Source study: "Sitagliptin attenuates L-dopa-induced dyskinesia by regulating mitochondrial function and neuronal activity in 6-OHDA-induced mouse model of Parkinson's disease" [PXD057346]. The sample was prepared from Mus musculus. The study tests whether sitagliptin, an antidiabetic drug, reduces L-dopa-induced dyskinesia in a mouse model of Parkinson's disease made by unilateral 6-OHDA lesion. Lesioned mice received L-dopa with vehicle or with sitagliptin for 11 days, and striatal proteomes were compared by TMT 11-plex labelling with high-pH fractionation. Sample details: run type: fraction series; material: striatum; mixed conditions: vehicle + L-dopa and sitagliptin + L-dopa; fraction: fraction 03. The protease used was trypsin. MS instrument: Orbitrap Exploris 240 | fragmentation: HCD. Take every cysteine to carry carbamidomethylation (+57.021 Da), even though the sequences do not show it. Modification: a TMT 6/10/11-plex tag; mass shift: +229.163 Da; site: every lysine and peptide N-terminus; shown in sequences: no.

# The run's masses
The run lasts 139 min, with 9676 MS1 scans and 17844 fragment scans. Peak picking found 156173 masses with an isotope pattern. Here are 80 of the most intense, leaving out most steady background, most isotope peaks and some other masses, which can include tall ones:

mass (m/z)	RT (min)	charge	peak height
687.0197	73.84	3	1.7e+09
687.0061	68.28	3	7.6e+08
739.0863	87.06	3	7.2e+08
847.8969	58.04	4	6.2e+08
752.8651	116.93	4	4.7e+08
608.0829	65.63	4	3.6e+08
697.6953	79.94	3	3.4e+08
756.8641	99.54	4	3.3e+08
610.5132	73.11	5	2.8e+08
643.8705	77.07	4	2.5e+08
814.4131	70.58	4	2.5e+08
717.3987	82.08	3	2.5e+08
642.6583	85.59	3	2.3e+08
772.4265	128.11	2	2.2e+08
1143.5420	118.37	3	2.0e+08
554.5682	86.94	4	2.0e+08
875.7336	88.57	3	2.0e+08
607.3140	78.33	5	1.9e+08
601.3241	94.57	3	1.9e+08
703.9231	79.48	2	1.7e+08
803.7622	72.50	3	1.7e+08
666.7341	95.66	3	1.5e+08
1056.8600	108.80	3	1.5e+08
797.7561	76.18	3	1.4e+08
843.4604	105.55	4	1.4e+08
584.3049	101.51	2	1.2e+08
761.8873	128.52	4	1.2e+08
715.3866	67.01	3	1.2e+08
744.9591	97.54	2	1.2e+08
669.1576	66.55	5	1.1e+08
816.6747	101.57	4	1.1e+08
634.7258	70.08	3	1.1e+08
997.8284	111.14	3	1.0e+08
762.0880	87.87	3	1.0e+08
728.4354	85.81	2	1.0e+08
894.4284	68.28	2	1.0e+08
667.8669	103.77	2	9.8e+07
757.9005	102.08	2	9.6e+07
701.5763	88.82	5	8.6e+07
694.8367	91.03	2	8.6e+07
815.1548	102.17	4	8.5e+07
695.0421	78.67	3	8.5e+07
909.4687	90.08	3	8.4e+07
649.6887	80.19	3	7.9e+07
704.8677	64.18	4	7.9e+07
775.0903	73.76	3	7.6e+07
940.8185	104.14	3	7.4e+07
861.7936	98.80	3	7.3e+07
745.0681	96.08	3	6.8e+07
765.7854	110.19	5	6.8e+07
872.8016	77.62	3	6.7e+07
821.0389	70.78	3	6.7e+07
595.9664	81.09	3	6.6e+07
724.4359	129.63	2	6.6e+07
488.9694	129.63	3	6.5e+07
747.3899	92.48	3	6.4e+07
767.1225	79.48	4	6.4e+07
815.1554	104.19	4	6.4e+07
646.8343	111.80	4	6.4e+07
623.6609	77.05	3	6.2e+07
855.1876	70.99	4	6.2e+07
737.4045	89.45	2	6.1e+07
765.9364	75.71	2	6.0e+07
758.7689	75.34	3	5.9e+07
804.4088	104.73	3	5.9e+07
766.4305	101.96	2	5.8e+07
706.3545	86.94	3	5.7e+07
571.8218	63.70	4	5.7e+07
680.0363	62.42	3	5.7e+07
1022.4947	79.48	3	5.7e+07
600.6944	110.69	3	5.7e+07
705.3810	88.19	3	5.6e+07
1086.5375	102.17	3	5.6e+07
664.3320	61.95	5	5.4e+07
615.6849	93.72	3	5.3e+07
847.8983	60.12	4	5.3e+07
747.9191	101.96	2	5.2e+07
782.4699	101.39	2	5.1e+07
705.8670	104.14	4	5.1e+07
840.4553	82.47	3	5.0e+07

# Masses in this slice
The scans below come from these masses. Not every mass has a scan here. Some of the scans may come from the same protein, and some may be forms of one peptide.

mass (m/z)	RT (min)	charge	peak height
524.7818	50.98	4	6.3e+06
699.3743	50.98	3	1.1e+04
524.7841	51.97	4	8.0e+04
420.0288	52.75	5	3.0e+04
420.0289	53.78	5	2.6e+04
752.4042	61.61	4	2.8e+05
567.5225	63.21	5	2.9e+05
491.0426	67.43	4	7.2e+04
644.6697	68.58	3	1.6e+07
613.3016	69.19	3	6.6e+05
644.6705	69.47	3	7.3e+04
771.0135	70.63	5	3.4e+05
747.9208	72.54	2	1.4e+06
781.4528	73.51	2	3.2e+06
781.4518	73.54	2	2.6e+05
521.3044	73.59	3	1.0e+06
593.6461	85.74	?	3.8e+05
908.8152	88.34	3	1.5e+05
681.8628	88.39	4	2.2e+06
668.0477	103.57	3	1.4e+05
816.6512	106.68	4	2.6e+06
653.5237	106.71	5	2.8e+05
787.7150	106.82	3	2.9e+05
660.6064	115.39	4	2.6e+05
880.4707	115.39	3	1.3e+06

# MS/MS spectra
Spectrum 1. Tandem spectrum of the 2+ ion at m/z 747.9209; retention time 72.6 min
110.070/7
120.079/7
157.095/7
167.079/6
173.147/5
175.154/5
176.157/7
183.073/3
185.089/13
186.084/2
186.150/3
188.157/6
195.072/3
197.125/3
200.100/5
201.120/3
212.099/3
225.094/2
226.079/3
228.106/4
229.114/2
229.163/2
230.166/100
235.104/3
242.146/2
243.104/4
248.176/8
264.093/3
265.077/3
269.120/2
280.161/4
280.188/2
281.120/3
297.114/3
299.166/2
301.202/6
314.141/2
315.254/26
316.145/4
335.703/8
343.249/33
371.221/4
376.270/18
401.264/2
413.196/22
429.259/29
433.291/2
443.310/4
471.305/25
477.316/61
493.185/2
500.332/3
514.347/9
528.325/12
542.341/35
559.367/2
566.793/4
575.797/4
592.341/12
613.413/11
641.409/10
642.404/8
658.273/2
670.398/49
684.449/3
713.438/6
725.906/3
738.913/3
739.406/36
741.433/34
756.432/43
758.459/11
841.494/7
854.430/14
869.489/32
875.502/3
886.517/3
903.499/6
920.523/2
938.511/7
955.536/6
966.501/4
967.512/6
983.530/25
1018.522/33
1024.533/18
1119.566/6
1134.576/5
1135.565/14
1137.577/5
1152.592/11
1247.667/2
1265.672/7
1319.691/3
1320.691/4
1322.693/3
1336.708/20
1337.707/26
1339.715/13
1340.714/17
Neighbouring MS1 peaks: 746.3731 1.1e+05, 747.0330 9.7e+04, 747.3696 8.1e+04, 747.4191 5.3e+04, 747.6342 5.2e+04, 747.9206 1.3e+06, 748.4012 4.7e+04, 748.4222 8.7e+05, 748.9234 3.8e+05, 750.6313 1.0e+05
Possible identities:
- IQGLDFDTK - 99%
Source protein: Girdin (Ccdc88a, Q5SNZ0)
Peak labels:
imm F 120.079
cleaved tag 230.166
internal QGL 299.166
a1 315.254
b1 343.249
y1 376.270
a2 443.310
b2 471.305
y2 477.316
a3 500.332
b3 528.325
y3 592.341
a4 613.413
b4 641.409
prec-H2O(2+) 738.913
y4 739.406
b5 756.432
y5 854.430
a6 875.502
b6 903.499
y6 967.512
b7 1018.522
y7 1024.533
b8 1119.566
y8-H2O 1134.576
y8-NH3 1135.565
y8 1152.592

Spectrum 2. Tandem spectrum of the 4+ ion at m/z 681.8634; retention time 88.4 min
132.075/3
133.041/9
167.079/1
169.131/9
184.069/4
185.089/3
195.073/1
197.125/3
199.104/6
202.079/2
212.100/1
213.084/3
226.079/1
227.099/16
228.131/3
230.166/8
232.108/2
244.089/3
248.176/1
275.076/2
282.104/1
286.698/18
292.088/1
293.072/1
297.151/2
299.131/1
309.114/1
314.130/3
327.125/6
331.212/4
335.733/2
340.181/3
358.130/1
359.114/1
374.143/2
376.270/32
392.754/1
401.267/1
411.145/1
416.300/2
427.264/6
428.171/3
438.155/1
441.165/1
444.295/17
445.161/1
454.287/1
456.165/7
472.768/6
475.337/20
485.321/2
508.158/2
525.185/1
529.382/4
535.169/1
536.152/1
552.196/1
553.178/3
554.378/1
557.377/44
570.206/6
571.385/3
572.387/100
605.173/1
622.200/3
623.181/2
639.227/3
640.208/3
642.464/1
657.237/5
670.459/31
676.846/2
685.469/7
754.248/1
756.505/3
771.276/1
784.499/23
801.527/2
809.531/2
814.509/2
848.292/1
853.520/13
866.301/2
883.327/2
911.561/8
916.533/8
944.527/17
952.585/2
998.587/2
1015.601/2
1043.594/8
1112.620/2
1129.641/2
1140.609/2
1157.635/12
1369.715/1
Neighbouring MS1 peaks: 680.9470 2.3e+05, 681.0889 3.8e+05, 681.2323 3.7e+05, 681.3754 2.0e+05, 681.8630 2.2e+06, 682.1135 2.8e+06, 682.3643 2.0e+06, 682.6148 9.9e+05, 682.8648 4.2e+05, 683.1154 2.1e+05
Possible identities:
- TLILNCVNPDNENSPEIPVK - 99%
Source protein: Plexin-A2 (Plxna2, P70207)
Peak labels:
imm C(cam) 133.041
internal SP-H2O 167.079
internal PV-CO 169.131
internal NS-H2O 184.069
internal SP 185.089
internal PV 197.125
internal PE-CO 199.104
internal NS 202.079
internal NP 212.100
internal PD 213.084
internal NE-H2O 226.079
internal PE 227.099
internal LN 228.131
cleaved tag 230.166
internal NE 244.089
internal NC 275.076
y3(2+) 286.698
internal NSP 299.131
internal SPE 314.130
internal NPD 327.125
b1 331.212
internal PEI 340.181
internal NEN 358.130
internal DNE 359.114
internal NCV 374.143
y1 376.270
a2 416.300
internal ENSP 428.171
internal NPDN 441.165
b2 444.295
internal NENS 445.161
internal PDNE 456.165
y2 475.337
a3 529.382
y3-H2O 554.378
b3 557.377
internal PDNEN 570.206
y3 572.387
a4 642.464
internal PDNENS 657.237
b4 670.459
y4 685.469
a5 756.505
b5 784.499
y5 814.509
y6 911.561
a6 916.533
b6 944.527
y7 998.587
a7 1015.601
b7 1043.594
a8 1129.641
b8-NH3 1140.609
b8 1157.635
b10 1369.715

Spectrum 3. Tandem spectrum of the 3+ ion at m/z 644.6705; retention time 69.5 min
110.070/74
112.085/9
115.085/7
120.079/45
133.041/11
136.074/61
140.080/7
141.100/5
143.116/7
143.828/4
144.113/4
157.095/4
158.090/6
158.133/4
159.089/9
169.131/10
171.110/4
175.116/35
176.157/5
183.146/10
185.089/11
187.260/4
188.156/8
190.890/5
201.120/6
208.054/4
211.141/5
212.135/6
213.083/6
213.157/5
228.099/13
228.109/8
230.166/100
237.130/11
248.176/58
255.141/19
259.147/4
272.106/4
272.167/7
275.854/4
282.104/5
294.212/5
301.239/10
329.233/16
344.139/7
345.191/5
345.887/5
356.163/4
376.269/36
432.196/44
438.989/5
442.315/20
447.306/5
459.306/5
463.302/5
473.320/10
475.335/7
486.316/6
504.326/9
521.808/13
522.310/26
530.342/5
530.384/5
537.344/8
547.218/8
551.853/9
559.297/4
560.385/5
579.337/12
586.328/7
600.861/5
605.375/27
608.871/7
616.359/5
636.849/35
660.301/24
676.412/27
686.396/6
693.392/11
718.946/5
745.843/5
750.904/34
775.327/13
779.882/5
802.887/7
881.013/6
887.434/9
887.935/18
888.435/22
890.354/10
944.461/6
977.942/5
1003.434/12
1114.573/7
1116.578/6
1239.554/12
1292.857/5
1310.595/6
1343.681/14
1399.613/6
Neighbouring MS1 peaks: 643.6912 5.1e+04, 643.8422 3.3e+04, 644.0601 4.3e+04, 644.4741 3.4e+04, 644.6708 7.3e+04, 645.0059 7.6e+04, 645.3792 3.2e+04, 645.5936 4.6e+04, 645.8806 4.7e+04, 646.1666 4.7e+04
Possible identities:
- VLYAPRLDDLDCPR - 99%
Source protein: Intercellular adhesion molecule 5 (Icam5, Q60625)
Peak labels:
imm R-NH3 112.085
imm C(cam) 133.041
imm Y 136.074
y1-NH3 158.090
y1 175.116
cleaved tag 230.166
y2-NH3 255.141
y2 272.167
a1 301.239
b1 329.233
internal LDD 344.139
y3 432.196
b2 442.315
y4 547.218
b8(2+) 579.337
b3 605.375
b9(2+) 636.849
y5 660.301
b4 676.412
b10(2+) 693.392
y12(2+) 745.843
b11(2+) 750.904
y6 775.327
y7 890.354
y8 1003.434
y10-NH3 1239.554
y11-NH3 1310.595

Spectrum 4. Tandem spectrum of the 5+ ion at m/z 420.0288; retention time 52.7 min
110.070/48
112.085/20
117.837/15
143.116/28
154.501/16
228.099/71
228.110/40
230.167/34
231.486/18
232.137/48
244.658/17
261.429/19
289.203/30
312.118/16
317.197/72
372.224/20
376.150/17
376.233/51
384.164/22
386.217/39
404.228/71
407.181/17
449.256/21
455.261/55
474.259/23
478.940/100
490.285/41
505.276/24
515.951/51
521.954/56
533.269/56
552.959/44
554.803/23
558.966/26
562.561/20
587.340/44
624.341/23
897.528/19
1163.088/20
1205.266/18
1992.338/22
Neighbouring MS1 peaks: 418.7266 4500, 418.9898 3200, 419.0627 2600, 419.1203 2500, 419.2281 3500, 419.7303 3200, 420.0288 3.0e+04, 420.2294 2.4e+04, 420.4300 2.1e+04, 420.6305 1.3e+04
Possible identities:
- SSEEAVREVHRLIEGR - 99%
Source protein: Tubulin polymerization-promoting protein (Tppp, Q7TQD2)
Peak labels:
imm H 110.070
imm R-NH3 112.085
cleaved tag 230.167
y2 232.137
a1 289.203
b1 317.197
y6(2+) 372.224
a2 376.233
b2-H2O 386.217
b2 404.228
y11(3+) 455.261
y4 474.259
y12(3+) 478.940
y8(2+) 490.285
a3 505.276
y13(3+) 521.954
b3 533.269
y9(2+) 554.803
y5 587.340
y10-NH3(2+) 624.341

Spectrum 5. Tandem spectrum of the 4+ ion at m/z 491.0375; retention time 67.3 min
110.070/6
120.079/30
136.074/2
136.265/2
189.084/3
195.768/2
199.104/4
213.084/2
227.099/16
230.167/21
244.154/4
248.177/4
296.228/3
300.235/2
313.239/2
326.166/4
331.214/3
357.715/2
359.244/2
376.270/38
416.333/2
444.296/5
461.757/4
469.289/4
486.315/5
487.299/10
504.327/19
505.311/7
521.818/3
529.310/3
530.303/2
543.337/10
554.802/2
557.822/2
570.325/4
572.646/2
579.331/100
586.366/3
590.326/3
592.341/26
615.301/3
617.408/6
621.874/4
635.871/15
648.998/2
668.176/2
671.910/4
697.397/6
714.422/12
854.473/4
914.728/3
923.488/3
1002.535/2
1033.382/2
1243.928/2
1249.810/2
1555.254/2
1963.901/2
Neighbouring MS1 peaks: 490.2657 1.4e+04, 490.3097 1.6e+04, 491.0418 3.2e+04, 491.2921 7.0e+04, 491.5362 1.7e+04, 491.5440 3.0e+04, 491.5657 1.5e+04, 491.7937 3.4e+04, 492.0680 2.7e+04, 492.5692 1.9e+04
Possible identities:
- TLVTLREDLVSEK - 90%
Source protein: Girdin (Ccdc88a, Q5SNZ0)
Peak labels:
cleaved tag 230.167
y2-H2O(2+) 244.154
b1 331.214
y1-NH3 359.244
y1 376.270
b2 444.296
y2-H2O 487.299
y2 505.311
b7(2+) 521.818
b8-H2O(2+) 570.325
b8(2+) 579.331
y3 592.341
b9(2+) 635.871

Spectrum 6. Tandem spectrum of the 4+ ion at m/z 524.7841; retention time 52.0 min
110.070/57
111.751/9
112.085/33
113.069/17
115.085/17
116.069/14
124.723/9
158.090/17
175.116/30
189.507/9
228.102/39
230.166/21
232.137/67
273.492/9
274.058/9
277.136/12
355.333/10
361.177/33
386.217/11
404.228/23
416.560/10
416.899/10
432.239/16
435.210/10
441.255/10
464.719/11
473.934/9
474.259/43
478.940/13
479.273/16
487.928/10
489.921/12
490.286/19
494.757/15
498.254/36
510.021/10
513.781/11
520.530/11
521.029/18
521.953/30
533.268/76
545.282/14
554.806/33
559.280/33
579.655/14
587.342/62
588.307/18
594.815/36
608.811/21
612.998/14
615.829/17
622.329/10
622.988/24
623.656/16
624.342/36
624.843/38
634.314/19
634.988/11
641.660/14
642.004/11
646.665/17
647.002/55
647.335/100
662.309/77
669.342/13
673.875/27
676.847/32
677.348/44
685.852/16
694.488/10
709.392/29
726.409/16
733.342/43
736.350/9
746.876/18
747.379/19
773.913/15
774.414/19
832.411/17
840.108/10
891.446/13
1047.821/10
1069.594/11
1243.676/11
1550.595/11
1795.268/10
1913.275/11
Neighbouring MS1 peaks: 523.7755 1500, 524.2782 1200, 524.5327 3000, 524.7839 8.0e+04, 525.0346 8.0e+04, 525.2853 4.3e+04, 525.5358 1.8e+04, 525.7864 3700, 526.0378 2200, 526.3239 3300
The same neutral mass as scan 4, in a different charge state. Recurring here: scan 4's b3, y2, y4, y5, y8(2+), y9(2+), y12(3+) and y13(3+).
Possible identities:
- SSEEAVREVHRLIEGR - 99%
Source protein: Tubulin polymerization-promoting protein (Tppp, Q7TQD2)
Peak labels:
imm H 110.070
imm R-NH3 112.085
y1-NH3 158.090
y1 175.116
cleaved tag 230.166
y2 232.137
y3 361.177
b2-H2O 386.217
b2 404.228
y7-NH3(2+) 432.239
y4 474.259
y12(3+) 478.940
y12(3+) 13C 479.273
y8(2+) 490.286
b7(2+) 494.757
prec-NH3(4+) 520.530
y13(3+) 521.953
b3 533.268
y9(2+) 554.806
b8(2+) 559.280
y5 587.342
b9(2+) 608.811
b14(3+) 622.329
y10-NH3(2+) 624.342
y10-NH3(2+) 13C 624.843
a4 634.314
b4 662.309
y11-NH3(2+) 673.875
b10(2+) 677.348
y12-NH3(2+) 709.392
y6-NH3 726.409
b5 733.342
b11-NH3(2+) 746.876
b11-NH3(2+) 13C 747.379
y13-NH3(2+) 773.913
y13-NH3(2+) 13C 774.414
b6 832.411

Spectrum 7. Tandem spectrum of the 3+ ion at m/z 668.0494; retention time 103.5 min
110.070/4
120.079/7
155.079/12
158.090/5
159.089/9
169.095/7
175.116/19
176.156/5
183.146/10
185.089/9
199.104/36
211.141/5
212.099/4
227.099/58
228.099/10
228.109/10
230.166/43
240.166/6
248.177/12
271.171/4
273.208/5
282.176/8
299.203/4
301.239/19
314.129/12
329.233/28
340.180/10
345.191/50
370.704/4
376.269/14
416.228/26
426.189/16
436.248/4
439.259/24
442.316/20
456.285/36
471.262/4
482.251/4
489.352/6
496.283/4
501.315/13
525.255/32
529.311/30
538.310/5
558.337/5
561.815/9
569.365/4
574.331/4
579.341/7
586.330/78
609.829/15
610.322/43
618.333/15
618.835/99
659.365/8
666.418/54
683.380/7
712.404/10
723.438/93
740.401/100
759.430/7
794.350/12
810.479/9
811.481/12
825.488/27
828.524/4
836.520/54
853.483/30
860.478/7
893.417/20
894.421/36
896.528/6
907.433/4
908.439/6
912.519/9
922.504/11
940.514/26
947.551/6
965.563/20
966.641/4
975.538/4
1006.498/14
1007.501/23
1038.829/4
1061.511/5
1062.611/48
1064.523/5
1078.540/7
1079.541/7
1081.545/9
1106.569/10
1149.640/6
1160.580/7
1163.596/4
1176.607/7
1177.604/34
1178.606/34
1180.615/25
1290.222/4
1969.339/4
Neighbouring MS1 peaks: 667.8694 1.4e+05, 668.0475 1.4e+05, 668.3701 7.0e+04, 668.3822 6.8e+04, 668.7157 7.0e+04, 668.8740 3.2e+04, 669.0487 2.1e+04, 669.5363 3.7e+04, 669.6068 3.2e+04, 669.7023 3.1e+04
Possible identities:
- N[Deamidated]ALGPGLSPELGPLPALR - 99%
Source protein: Leucine-rich repeat-containing protein 47 (Lrrc47, Q505F5)
Peak labels:
internal GP 155.079
y1-NH3 158.090
internal PA 169.095
y1 175.116
internal PL-CO 183.146
internal SP 185.089
internal PE-CO 199.104
internal PL 211.141
internal GPG 212.099
internal PE 227.099
cleaved tag 230.166
y2-NH3 271.171
internal LPA 282.176
internal SPE 314.129
internal PEL 340.180
b1 345.191
b2 416.228
y4-NH3 439.259
y4 456.285
a3 501.315
b3 529.311
a4 558.337
y5 569.365
b4 586.330
y6 666.418
b5 683.380
a6 712.404
y7 723.438
b6 740.401
a7 825.488
y8 836.520
b7 853.483
a8 912.519
b8-H2O 922.504
b8 940.514
y9-H2O 947.551
y9 965.563
y10 1062.611
y11 1149.640

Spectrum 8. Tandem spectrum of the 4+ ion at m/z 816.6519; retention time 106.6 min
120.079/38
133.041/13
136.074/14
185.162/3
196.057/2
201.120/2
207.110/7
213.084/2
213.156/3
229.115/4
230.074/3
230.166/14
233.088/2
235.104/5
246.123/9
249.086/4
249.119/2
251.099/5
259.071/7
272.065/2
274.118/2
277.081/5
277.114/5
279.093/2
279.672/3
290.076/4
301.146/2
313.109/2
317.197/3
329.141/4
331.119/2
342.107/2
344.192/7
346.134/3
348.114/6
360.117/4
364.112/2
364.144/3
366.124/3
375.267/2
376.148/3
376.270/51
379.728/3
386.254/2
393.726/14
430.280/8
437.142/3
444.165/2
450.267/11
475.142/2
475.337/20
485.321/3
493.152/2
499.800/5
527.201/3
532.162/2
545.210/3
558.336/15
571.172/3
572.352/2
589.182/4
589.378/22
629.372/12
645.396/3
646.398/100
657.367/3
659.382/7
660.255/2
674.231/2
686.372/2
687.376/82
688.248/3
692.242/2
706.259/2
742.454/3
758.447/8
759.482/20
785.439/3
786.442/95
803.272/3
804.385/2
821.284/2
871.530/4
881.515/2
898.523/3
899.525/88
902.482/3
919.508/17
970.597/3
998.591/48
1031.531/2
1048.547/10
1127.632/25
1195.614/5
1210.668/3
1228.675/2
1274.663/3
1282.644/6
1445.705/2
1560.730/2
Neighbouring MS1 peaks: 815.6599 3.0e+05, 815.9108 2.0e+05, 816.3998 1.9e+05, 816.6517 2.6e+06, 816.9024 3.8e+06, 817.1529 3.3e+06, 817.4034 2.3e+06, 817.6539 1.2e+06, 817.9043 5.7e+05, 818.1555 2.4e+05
Possible identities:
- SIQEVLVEM[Oxidation]TDGGVDYSFECIGNVK - 99%
Source protein: Alcohol dehydrogenase class-3 (Adh5, P28474)
Peak labels:
imm F 120.079
imm C(cam) 133.041
imm Y 136.074
internal VL-CO 185.162
internal EV-CO 201.120
internal SF-CO 207.110
internal VL 213.156
internal EV 229.115
internal DGG 230.074
cleaved tag 230.166
internal YS-H2O 233.088
internal SF 235.104
internal CI-CO 246.123
internal M[Oxidation]T 249.086
internal FE-CO 249.119
internal YS 251.099
internal EM[Oxidation]-H2O 259.071
internal EC-H2O 272.065
internal CI 274.118
internal EM[Oxidation] 277.081
internal FE 277.114
internal DY 279.093
internal EC 290.076
b1 317.197
internal DGGV 329.141
internal TDGG 331.119
internal SFE-H2O 346.134
internal DYS-H2O 348.114
internal M[Oxidation]TD 364.112
internal SFE 364.144
internal DYS 366.124
internal VEM[Oxidation] 376.148
y1 376.270
b2 430.280
internal FEC 437.142
y2 475.337
internal EM[Oxidation]TD 493.152
internal YSFE 527.201
b3 558.336
y3-NH3 572.352
y3 589.378
y4-NH3 629.372
y4 646.398
a4 659.382
b4 687.376
y5-NH3 742.454
a5 758.447
y5 759.482
b5 786.442
a6 871.530
b6-H2O 881.515
b6 899.525
y6-NH3 902.482
y6 919.508
a7 970.597
b7 998.591
y7-NH3 1031.531
y7 1048.547
b8 1127.632
y8 1195.614
b9-CH4SO 1210.668
b9 1274.663
y9 1282.644
y10 1445.705
y11 1560.730

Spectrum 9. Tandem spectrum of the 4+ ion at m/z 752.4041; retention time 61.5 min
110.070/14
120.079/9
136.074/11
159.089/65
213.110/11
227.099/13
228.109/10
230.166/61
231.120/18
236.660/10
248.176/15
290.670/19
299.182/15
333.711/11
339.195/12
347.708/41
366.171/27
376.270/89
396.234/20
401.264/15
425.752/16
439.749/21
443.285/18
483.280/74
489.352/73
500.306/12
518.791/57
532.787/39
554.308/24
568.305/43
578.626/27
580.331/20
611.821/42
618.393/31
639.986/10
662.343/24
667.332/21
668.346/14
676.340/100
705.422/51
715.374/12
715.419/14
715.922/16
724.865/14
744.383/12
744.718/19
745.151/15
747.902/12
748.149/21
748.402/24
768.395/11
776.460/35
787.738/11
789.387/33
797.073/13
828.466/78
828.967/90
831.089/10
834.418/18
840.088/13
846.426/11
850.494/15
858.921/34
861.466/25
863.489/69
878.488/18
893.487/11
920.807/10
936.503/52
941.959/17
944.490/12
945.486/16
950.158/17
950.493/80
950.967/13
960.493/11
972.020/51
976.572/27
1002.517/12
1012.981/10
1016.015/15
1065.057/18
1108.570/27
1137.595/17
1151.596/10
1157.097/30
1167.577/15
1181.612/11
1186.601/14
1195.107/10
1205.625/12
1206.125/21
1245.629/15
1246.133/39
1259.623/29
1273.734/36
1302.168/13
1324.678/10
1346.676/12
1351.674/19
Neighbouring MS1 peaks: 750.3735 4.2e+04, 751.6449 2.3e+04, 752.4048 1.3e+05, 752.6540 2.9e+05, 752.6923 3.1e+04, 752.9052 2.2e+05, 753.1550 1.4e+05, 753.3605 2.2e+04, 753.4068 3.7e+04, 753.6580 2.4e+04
Possible identities:
- GRGPPPSWASEPERPSILSASELK - 99%
Source protein: Protein PRRC2C (Prrc2c, Q3TLH4)
Peak labels:
imm W 159.089
internal EP 227.099
cleaved tag 230.166
b4-NH3(2+) 290.670
b4(2+) 299.182
b5-NH3(2+) 339.195
b5(2+) 347.708
y1 376.270
b6(2+) 396.234
b7(2+) 439.749
b2 443.285
b3-NH3 483.280
y2 489.352
b3 500.306
b8(2+) 532.787
b9(2+) 568.305
b14(3+) 578.626
b4-NH3 580.331
b10(2+) 611.821
y3 618.393
b16(3+) 639.986
b11-H2O(2+) 667.332
b11(2+) 676.340
y4 705.422
b18(3+) 715.374
y11(2+) 715.419
y11(2+) 13C 715.922
b12(2+) 724.865
b19(3+) 744.383
b19(3+) 13C 744.718
prec-H2O(4+) 747.902
prec-NH3(4+) 748.149
prec-NH3(4+) 13C 748.402
y5 776.460
b13(2+) 789.387
b21(3+) 797.073
y13(2+) 828.466
y13(2+) 13C 828.967
b22(3+) 840.088
a7 850.494
b14-NH3(2+) 858.921
b7-NH3 861.466
y6 863.489
b7 878.488
y15(2+) 936.503
b16-NH3(2+) 950.967
y16(2+) 972.020
y7 976.572
b17(2+) 1016.015
y17(2+) 1065.057
y18(2+) 1108.570
b20(2+) 1151.596
y19(2+) 1157.097
b21-NH3(2+) 1186.601
b21(2+) 1195.107
y20(2+) 1205.625
y20(2+) 13C 1206.125
y21-NH3(2+) 1245.629
y21-NH3(2+) 13C 1246.133
b22(2+) 1259.623
y10 1273.734
b11 1351.674

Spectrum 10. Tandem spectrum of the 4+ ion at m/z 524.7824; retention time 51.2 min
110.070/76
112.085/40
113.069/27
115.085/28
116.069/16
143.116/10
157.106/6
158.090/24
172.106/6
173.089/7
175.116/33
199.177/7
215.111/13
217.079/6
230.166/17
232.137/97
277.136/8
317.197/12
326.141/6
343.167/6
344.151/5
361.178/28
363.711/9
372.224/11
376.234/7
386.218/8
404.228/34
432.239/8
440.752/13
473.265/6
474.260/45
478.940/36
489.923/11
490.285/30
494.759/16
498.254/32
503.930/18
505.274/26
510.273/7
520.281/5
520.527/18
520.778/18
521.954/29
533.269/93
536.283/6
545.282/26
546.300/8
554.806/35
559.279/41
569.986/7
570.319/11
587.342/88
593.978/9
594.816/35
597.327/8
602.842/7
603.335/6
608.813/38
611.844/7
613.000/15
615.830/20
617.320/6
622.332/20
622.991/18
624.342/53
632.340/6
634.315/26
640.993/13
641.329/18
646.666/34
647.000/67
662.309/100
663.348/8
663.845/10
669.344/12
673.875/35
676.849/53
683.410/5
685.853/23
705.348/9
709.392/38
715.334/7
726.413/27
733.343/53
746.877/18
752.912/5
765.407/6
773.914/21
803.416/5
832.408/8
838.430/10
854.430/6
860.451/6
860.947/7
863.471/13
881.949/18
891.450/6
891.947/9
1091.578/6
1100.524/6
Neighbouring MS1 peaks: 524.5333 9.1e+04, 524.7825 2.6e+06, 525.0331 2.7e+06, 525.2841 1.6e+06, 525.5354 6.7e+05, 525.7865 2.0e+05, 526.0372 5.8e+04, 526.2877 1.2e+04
The same precursor as scan 6. The peaks in common include scan 6's y2, y3, y4, y5, y8(2+), y9(2+), y12(3+) and y13(3+).
Possible identities:
- SSEEAVREVHRLIEGR - 99%
Source protein: Tubulin polymerization-promoting protein (Tppp, Q7TQD2)
Peak labels:
imm H 110.070
imm R-NH3 112.085
y1-H2O 157.106
y1-NH3 158.090
y1 175.116
y2-NH3 215.111
internal SE 217.079
cleaved tag 230.166
y2 232.137
b1 317.197
y3-H2O 343.167
y3-NH3 344.151
y3 361.178
y6-NH3(2+) 363.711
y6(2+) 372.224
a2 376.234
b2-H2O 386.218
b2 404.228
y7-NH3(2+) 432.239
y7(2+) 440.752
y4 474.260
y12(3+) 478.940
y8(2+) 490.285
b7(2+) 494.759
b11(3+) 503.930
a3 505.274
prec-H2O(4+) 520.281
prec-NH3(4+) 520.527
prec-NH3(4+) 13C 520.778
y13(3+) 521.954
b3 533.269
y9(2+) 554.806
b8(2+) 559.279
y5-NH3 570.319
y5 587.342
y15(3+) 593.978
b9(2+) 608.813
b14(3+) 622.332
y10-NH3(2+) 624.342
a4 634.315
b4 662.309
y11-NH3(2+) 673.875
a5 705.348
y12-NH3(2+) 709.392
b5-H2O 715.334
y6-NH3 726.413
b5 733.343
b11-NH3(2+) 746.877
y13-NH3(2+) 773.914
b12-NH3(2+) 803.416
b6 832.408
y14-NH3(2+) 838.430
y7-NH3 863.471
y15-NH3(2+) 881.949
y9-NH3 1091.578
b8-NH3 1100.524

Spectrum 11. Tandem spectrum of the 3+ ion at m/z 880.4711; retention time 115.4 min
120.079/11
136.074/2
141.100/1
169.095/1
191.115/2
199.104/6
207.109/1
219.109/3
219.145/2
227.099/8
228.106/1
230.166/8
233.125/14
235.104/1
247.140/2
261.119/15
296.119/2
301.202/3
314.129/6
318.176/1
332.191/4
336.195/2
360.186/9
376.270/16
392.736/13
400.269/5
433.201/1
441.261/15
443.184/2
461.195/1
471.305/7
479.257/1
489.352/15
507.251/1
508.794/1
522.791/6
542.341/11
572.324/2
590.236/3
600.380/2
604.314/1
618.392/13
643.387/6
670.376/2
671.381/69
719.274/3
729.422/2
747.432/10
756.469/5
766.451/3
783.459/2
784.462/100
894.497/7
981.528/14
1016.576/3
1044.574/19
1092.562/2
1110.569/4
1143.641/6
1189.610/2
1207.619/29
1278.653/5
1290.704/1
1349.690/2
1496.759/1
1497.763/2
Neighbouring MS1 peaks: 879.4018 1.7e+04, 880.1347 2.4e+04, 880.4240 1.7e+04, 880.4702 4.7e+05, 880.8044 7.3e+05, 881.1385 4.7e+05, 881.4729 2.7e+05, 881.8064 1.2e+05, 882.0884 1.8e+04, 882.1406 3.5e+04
Possible identities:
- AVAAELPYVFAAPESFEELK - 99%
Source protein: Nucleolar protein 14 (Nop14, Q8R3N1)
Peak labels:
imm F 120.079
imm Y 136.074
internal AP-CO 141.100
internal AP 169.095
internal FA-CO 191.115
internal PE-CO 199.104
internal SF-CO 207.109
internal FA 219.109
internal VF-CO 219.145
internal PE 227.099
cleaved tag 230.166
internal PY-CO 233.125
internal SF 235.104
internal VF 247.140
internal PY 261.119
internal PES-H2O 296.119
b1 301.202
internal PES 314.129
internal VFA 318.176
internal PYV 360.186
y1 376.270
b2 400.269
internal PESF 461.195
b3 471.305
y2 489.352
internal PYVF 507.251
b4 542.341
internal PESFE 590.236
y3-H2O 600.380
y8(2+) 604.314
y3 618.392
a5 643.387
b5 671.381
internal PESFEE 719.274
y4-H2O 729.422
y4 747.432
a6 756.469
b6-H2O 766.451
b6 784.462
y5 894.497
y6 981.528
a8 1016.576
b8 1044.574
y7-H2O 1092.562
y7 1110.569
b9 1143.641
y8-H2O 1189.610
y8 1207.619
y9 1278.653
b10 1290.704
y10 1349.690
y11 1496.759
y11 13C 1497.763

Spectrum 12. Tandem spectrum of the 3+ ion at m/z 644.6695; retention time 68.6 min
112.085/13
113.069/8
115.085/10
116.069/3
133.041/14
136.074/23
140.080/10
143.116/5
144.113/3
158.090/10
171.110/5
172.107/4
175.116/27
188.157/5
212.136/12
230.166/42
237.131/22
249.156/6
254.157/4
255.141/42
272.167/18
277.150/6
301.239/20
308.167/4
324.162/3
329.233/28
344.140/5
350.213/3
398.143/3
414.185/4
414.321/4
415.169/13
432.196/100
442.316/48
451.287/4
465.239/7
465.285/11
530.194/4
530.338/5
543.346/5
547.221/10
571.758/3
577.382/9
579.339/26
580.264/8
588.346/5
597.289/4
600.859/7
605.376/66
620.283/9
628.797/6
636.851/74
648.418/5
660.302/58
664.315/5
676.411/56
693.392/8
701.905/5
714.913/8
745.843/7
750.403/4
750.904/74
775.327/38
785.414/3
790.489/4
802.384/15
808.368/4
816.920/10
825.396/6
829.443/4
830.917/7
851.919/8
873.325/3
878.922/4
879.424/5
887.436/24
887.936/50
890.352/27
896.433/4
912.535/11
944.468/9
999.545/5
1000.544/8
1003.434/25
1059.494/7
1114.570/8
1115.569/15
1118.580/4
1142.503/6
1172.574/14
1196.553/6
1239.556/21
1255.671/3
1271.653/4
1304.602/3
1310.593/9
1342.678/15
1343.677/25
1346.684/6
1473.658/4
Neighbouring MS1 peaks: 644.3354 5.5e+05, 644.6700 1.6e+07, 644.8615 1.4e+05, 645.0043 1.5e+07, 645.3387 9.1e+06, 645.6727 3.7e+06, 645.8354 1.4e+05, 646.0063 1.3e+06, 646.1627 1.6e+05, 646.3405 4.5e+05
Same precursor as scan 3. The peaks in common include scan 3's y2, y3, y4, y5, y6, y7, y8 and y12(2+).
Possible identities:
- VLYAPRLDDLDCPR - 99%
Source protein: Intercellular adhesion molecule 5 (Icam5, Q60625)
Peak labels:
imm R-NH3 112.085
imm C(cam) 133.041
imm Y 136.074
y1-NH3 158.090
y1 175.116
cleaved tag 230.166
internal LY-CO 249.156
y2-H2O 254.157
y2-NH3 255.141
y2 272.167
internal LY 277.150
a1 301.239
b1 329.233
internal LDD 344.140
y3-H2O 414.185
a2 414.321
y3-NH3 415.169
y3 432.196
b2 442.316
b6(2+) 465.285
y4-NH3 530.194
y4 547.221
y9-NH3(2+) 571.758
a3 577.382
b8(2+) 579.339
internal PRLDD 597.289
b3 605.376
y10-NH3(2+) 620.283
y10(2+) 628.797
b9(2+) 636.851
a4 648.418
y5 660.302
y11(2+) 664.315
b4 676.411
b10(2+) 693.392
y12(2+) 745.843
b11(2+) 750.904
y6 775.327
y13(2+) 802.384
b12(2+) 830.917
y7-NH3 873.325
y7 890.352
b6-NH3 912.535
y8 1003.434
y9-NH3 1142.503
y10-NH3 1239.556
b9-NH3 1255.671
y11-NH3 1310.593
y12-NH3 1473.658

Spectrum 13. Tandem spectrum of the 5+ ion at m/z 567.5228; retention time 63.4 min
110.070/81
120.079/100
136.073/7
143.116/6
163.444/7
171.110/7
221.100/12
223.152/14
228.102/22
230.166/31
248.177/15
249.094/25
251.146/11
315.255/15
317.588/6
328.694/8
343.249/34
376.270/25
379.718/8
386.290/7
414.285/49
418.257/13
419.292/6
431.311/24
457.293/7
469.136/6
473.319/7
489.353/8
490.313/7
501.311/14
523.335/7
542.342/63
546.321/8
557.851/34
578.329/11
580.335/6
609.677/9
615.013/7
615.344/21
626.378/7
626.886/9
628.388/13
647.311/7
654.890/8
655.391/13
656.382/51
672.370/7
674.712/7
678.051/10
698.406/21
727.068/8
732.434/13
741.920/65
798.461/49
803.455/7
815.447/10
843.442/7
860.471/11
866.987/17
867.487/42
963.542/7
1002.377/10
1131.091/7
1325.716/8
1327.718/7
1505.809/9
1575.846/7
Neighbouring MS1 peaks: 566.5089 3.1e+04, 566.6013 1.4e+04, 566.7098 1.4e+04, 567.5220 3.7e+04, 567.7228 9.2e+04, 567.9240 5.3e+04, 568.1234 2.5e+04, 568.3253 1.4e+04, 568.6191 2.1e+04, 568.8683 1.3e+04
Possible identities:
- IAQNFGLQHLSSGHLLRENLK - 99%
Source protein: Adenylate kinase 4, mitochondrial (Ak4, Q9WUR9)
Peak labels:
imm H 110.070
imm F 120.079
internal GL-CO 143.116
internal GL 171.110
internal HL-CO 223.152
cleaved tag 230.166
internal HL 251.146
a1 315.255
b1 343.249
y1 376.270
a2 386.290
b2 414.285
y2 489.353
y6(2+) 501.311
b3 542.342
y7(2+) 557.851
y13(3+) 578.329
y8(2+) 626.378
a4 628.388
y9(2+) 654.890
y9(2+) 13C 655.391
b4 656.382
y10(2+) 698.406
y4 732.434
y11(2+) 741.920
y12(2+) 798.461
b5 803.455
b6-NH3 843.442
b6 860.471
y13(2+) 866.987

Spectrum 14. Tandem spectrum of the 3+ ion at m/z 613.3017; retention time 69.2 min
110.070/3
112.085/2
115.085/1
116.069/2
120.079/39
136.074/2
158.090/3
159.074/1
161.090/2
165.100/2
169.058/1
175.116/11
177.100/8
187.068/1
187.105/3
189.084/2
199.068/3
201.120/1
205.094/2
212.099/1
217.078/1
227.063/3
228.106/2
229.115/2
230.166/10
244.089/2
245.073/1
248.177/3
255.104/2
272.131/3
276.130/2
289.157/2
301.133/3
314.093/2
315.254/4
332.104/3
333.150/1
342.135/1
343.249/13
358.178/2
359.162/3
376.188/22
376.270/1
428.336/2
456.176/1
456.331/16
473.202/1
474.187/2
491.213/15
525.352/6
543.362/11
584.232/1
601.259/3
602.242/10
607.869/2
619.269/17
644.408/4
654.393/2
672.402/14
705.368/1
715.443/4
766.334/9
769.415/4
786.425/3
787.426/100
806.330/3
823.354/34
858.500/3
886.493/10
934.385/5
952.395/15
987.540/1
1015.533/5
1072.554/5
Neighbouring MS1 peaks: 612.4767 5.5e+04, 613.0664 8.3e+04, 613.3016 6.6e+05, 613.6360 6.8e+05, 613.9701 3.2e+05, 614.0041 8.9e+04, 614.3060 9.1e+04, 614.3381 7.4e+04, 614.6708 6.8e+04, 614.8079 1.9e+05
Possible identities:
- LLSEDVEGFQDSNR - 99%
Source protein: Hephaestin (Heph, Q9Z0Z4)
Peak labels:
imm R-NH3 112.085
imm F 120.079
y1-NH3 158.090
internal EG-CO 159.074
internal EG-H2O 169.058
y1 175.116
internal GF-CO 177.100
internal EG 187.068
internal SE-CO 189.084
internal SE-H2O 199.068
internal LS 201.120
internal GF 205.094
internal SE 217.078
internal ED-H2O 227.063
internal VE 229.115
cleaved tag 230.166
internal QD 244.089
internal ED 245.073
y2-NH3 272.131
internal FQ 276.130
y2 289.157
y5-H2O(2+) 301.133
internal SED-H2O 314.093
a1 315.254
internal SED 332.104
internal GFQ 333.150
b1 343.249
y3-H2O 358.178
y3-NH3 359.162
y3 376.188
a2 428.336
b2 456.331
y4-H2O 473.202
y4-NH3 474.187
y4 491.213
b3-H2O 525.352
b3 543.362
y5-H2O 601.259
y5-NH3 602.242
y5 619.269
a4 644.408
b4-H2O 654.393
b4 672.402
y6 766.334
b5-H2O 769.415
b5 787.426
y7-NH3 806.330
y7 823.354
a6 858.500
b6 886.493
y8-H2O 934.385
y8 952.395
a7 987.540
b7 1015.533
b8 1072.554

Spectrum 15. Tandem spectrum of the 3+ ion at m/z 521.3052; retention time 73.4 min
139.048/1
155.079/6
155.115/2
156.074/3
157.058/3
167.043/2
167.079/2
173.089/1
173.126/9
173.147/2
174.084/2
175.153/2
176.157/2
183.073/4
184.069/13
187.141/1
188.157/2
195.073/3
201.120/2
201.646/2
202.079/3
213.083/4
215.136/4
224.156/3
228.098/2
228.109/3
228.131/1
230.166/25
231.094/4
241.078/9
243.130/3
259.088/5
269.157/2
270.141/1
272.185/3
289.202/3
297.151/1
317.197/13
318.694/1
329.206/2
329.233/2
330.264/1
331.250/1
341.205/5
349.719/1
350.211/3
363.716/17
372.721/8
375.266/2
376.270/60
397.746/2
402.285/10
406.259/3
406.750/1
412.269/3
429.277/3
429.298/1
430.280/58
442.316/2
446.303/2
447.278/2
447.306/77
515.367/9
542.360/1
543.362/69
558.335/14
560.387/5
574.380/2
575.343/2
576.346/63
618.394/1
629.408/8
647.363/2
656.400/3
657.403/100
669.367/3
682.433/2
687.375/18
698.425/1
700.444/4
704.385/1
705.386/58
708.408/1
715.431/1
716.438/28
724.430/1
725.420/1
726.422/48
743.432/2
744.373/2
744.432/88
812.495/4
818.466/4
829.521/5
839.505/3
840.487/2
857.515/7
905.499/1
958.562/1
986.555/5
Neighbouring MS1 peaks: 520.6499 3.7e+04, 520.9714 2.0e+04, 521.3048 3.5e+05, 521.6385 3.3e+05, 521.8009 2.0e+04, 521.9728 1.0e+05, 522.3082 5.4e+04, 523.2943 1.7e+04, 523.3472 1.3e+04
Possible identities:
- SLLNSLEEAK - 99%
Source protein: Clusterin (Clu, Q06890)
Peak labels:
internal SL-CO 173.126
internal NS-CO 174.084
internal NS-H2O 184.069
internal SL 201.120
internal NS 202.079
internal LE-CO 215.136
y2(2+) 224.156
internal LN 228.131
cleaved tag 230.166
internal EE-CO 231.094
internal EE-H2O 241.078
internal LE 243.130
internal EE 259.088
a1 289.202
b1 317.197
y1 376.270
a2 402.285
b2-H2O 412.269
y2-H2O 429.298
b2 430.280
y2 447.306
a3 515.367
b3 543.362
y3-H2O 558.335
y3 576.346
a4 629.408
b4 657.403
y4-H2O 687.375
y4 705.386
a5 716.438
b5-H2O 726.422
b5 744.432
y5 818.466
a6 829.521
b6-H2O 839.505
b6-NH3 840.487
b6 857.515
y6 905.499
a7 958.562
b7 986.555

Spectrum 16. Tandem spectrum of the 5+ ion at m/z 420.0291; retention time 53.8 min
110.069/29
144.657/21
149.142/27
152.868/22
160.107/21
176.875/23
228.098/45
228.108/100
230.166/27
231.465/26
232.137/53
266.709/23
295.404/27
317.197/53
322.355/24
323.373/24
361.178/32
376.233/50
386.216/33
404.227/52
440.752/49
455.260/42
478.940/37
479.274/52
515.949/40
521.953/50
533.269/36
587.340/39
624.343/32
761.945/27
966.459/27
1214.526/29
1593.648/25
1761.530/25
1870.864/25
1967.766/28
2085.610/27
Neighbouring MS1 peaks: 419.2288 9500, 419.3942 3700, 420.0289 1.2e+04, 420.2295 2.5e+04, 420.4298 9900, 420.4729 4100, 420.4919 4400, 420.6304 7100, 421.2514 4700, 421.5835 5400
Same precursor as scan 4. Recurring here: that scan's b1, b2, b3, y2, y5, y11(3+), y12(3+) and y13(3+).
Possible identities:
- SSEEAVREVHRLIEGR - 99%
Source protein: Tubulin polymerization-promoting protein (Tppp, Q7TQD2)
Peak labels:
imm H 110.069
cleaved tag 230.166
y2 232.137
b1 317.197
y3 361.178
a2 376.233
b2-H2O 386.216
b2 404.227
y7(2+) 440.752
y11(3+) 455.260
y12(3+) 478.940
y12(3+) 13C 479.274
y13(3+) 521.953
b3 533.269
y5 587.340
y10-NH3(2+) 624.343

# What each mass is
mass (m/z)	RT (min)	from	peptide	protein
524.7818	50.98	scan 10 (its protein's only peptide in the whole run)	SSEEAVREVHRLIEGR	Tppp (rests on one peptide)
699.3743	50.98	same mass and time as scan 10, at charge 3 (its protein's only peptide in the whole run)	SSEEAVREVHRLIEGR	Tppp (rests on one peptide)
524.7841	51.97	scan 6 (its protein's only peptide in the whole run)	SSEEAVREVHRLIEGR	Tppp (rests on one peptide)
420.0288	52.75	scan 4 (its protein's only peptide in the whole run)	SSEEAVREVHRLIEGR	Tppp (rests on one peptide)
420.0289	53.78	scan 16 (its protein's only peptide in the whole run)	SSEEAVREVHRLIEGR	Tppp (rests on one peptide)
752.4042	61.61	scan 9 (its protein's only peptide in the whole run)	GRGPPPSWASEPERPSILSASELK	Prrc2c (rests on one peptide)
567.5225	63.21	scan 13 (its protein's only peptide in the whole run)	IAQNFGLQHLSSGHLLRENLK	Ak4 (rests on one peptide)
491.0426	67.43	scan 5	TLVTLREDLVSEK	Ccdc88a
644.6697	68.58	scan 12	VLYAPRLDDLDCPR	Icam5
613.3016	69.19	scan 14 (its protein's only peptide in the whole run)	LLSEDVEGFQDSNR	Heph (rests on one peptide)
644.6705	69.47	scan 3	VLYAPRLDDLDCPR	Icam5
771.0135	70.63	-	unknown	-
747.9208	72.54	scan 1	IQGLDFDTK	Ccdc88a
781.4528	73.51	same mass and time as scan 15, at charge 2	SLLNSLEEAK	Clu
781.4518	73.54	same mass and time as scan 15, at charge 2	SLLNSLEEAK	Clu
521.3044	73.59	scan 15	SLLNSLEEAK	Clu
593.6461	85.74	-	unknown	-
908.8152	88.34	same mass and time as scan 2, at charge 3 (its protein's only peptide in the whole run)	TLILNCVNPDNENSPEIPVK	Plxna2 (rests on one peptide)
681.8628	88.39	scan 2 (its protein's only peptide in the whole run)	TLILNCVNPDNENSPEIPVK	Plxna2 (rests on one peptide)
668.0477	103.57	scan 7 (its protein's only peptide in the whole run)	N[Deamidated]ALGPGLSPELGPLPALR	Lrrc47 (rests on one peptide)
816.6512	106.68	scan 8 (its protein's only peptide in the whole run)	SIQEVLVEM[Oxidation]TDGGVDYSFECIGNVK	Adh5 (rests on one peptide)
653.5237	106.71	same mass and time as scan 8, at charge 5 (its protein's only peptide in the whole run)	SIQEVLVEM[Oxidation]TDGGVDYSFECIGNVK	Adh5 (rests on one peptide)
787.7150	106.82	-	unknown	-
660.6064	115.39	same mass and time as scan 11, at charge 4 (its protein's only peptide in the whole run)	AVAAELPYVFAAPESFEELK	Nop14 (rests on one peptide)
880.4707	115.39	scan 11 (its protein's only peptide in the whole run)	AVAAELPYVFAAPESFEELK	Nop14 (rests on one peptide)

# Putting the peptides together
- Scans 1 and 5: 2 peptides of Girdin (Ccdc88a, Q5SNZ0). These scans cover residues 145-153 and 903-915 of its 1873 residues.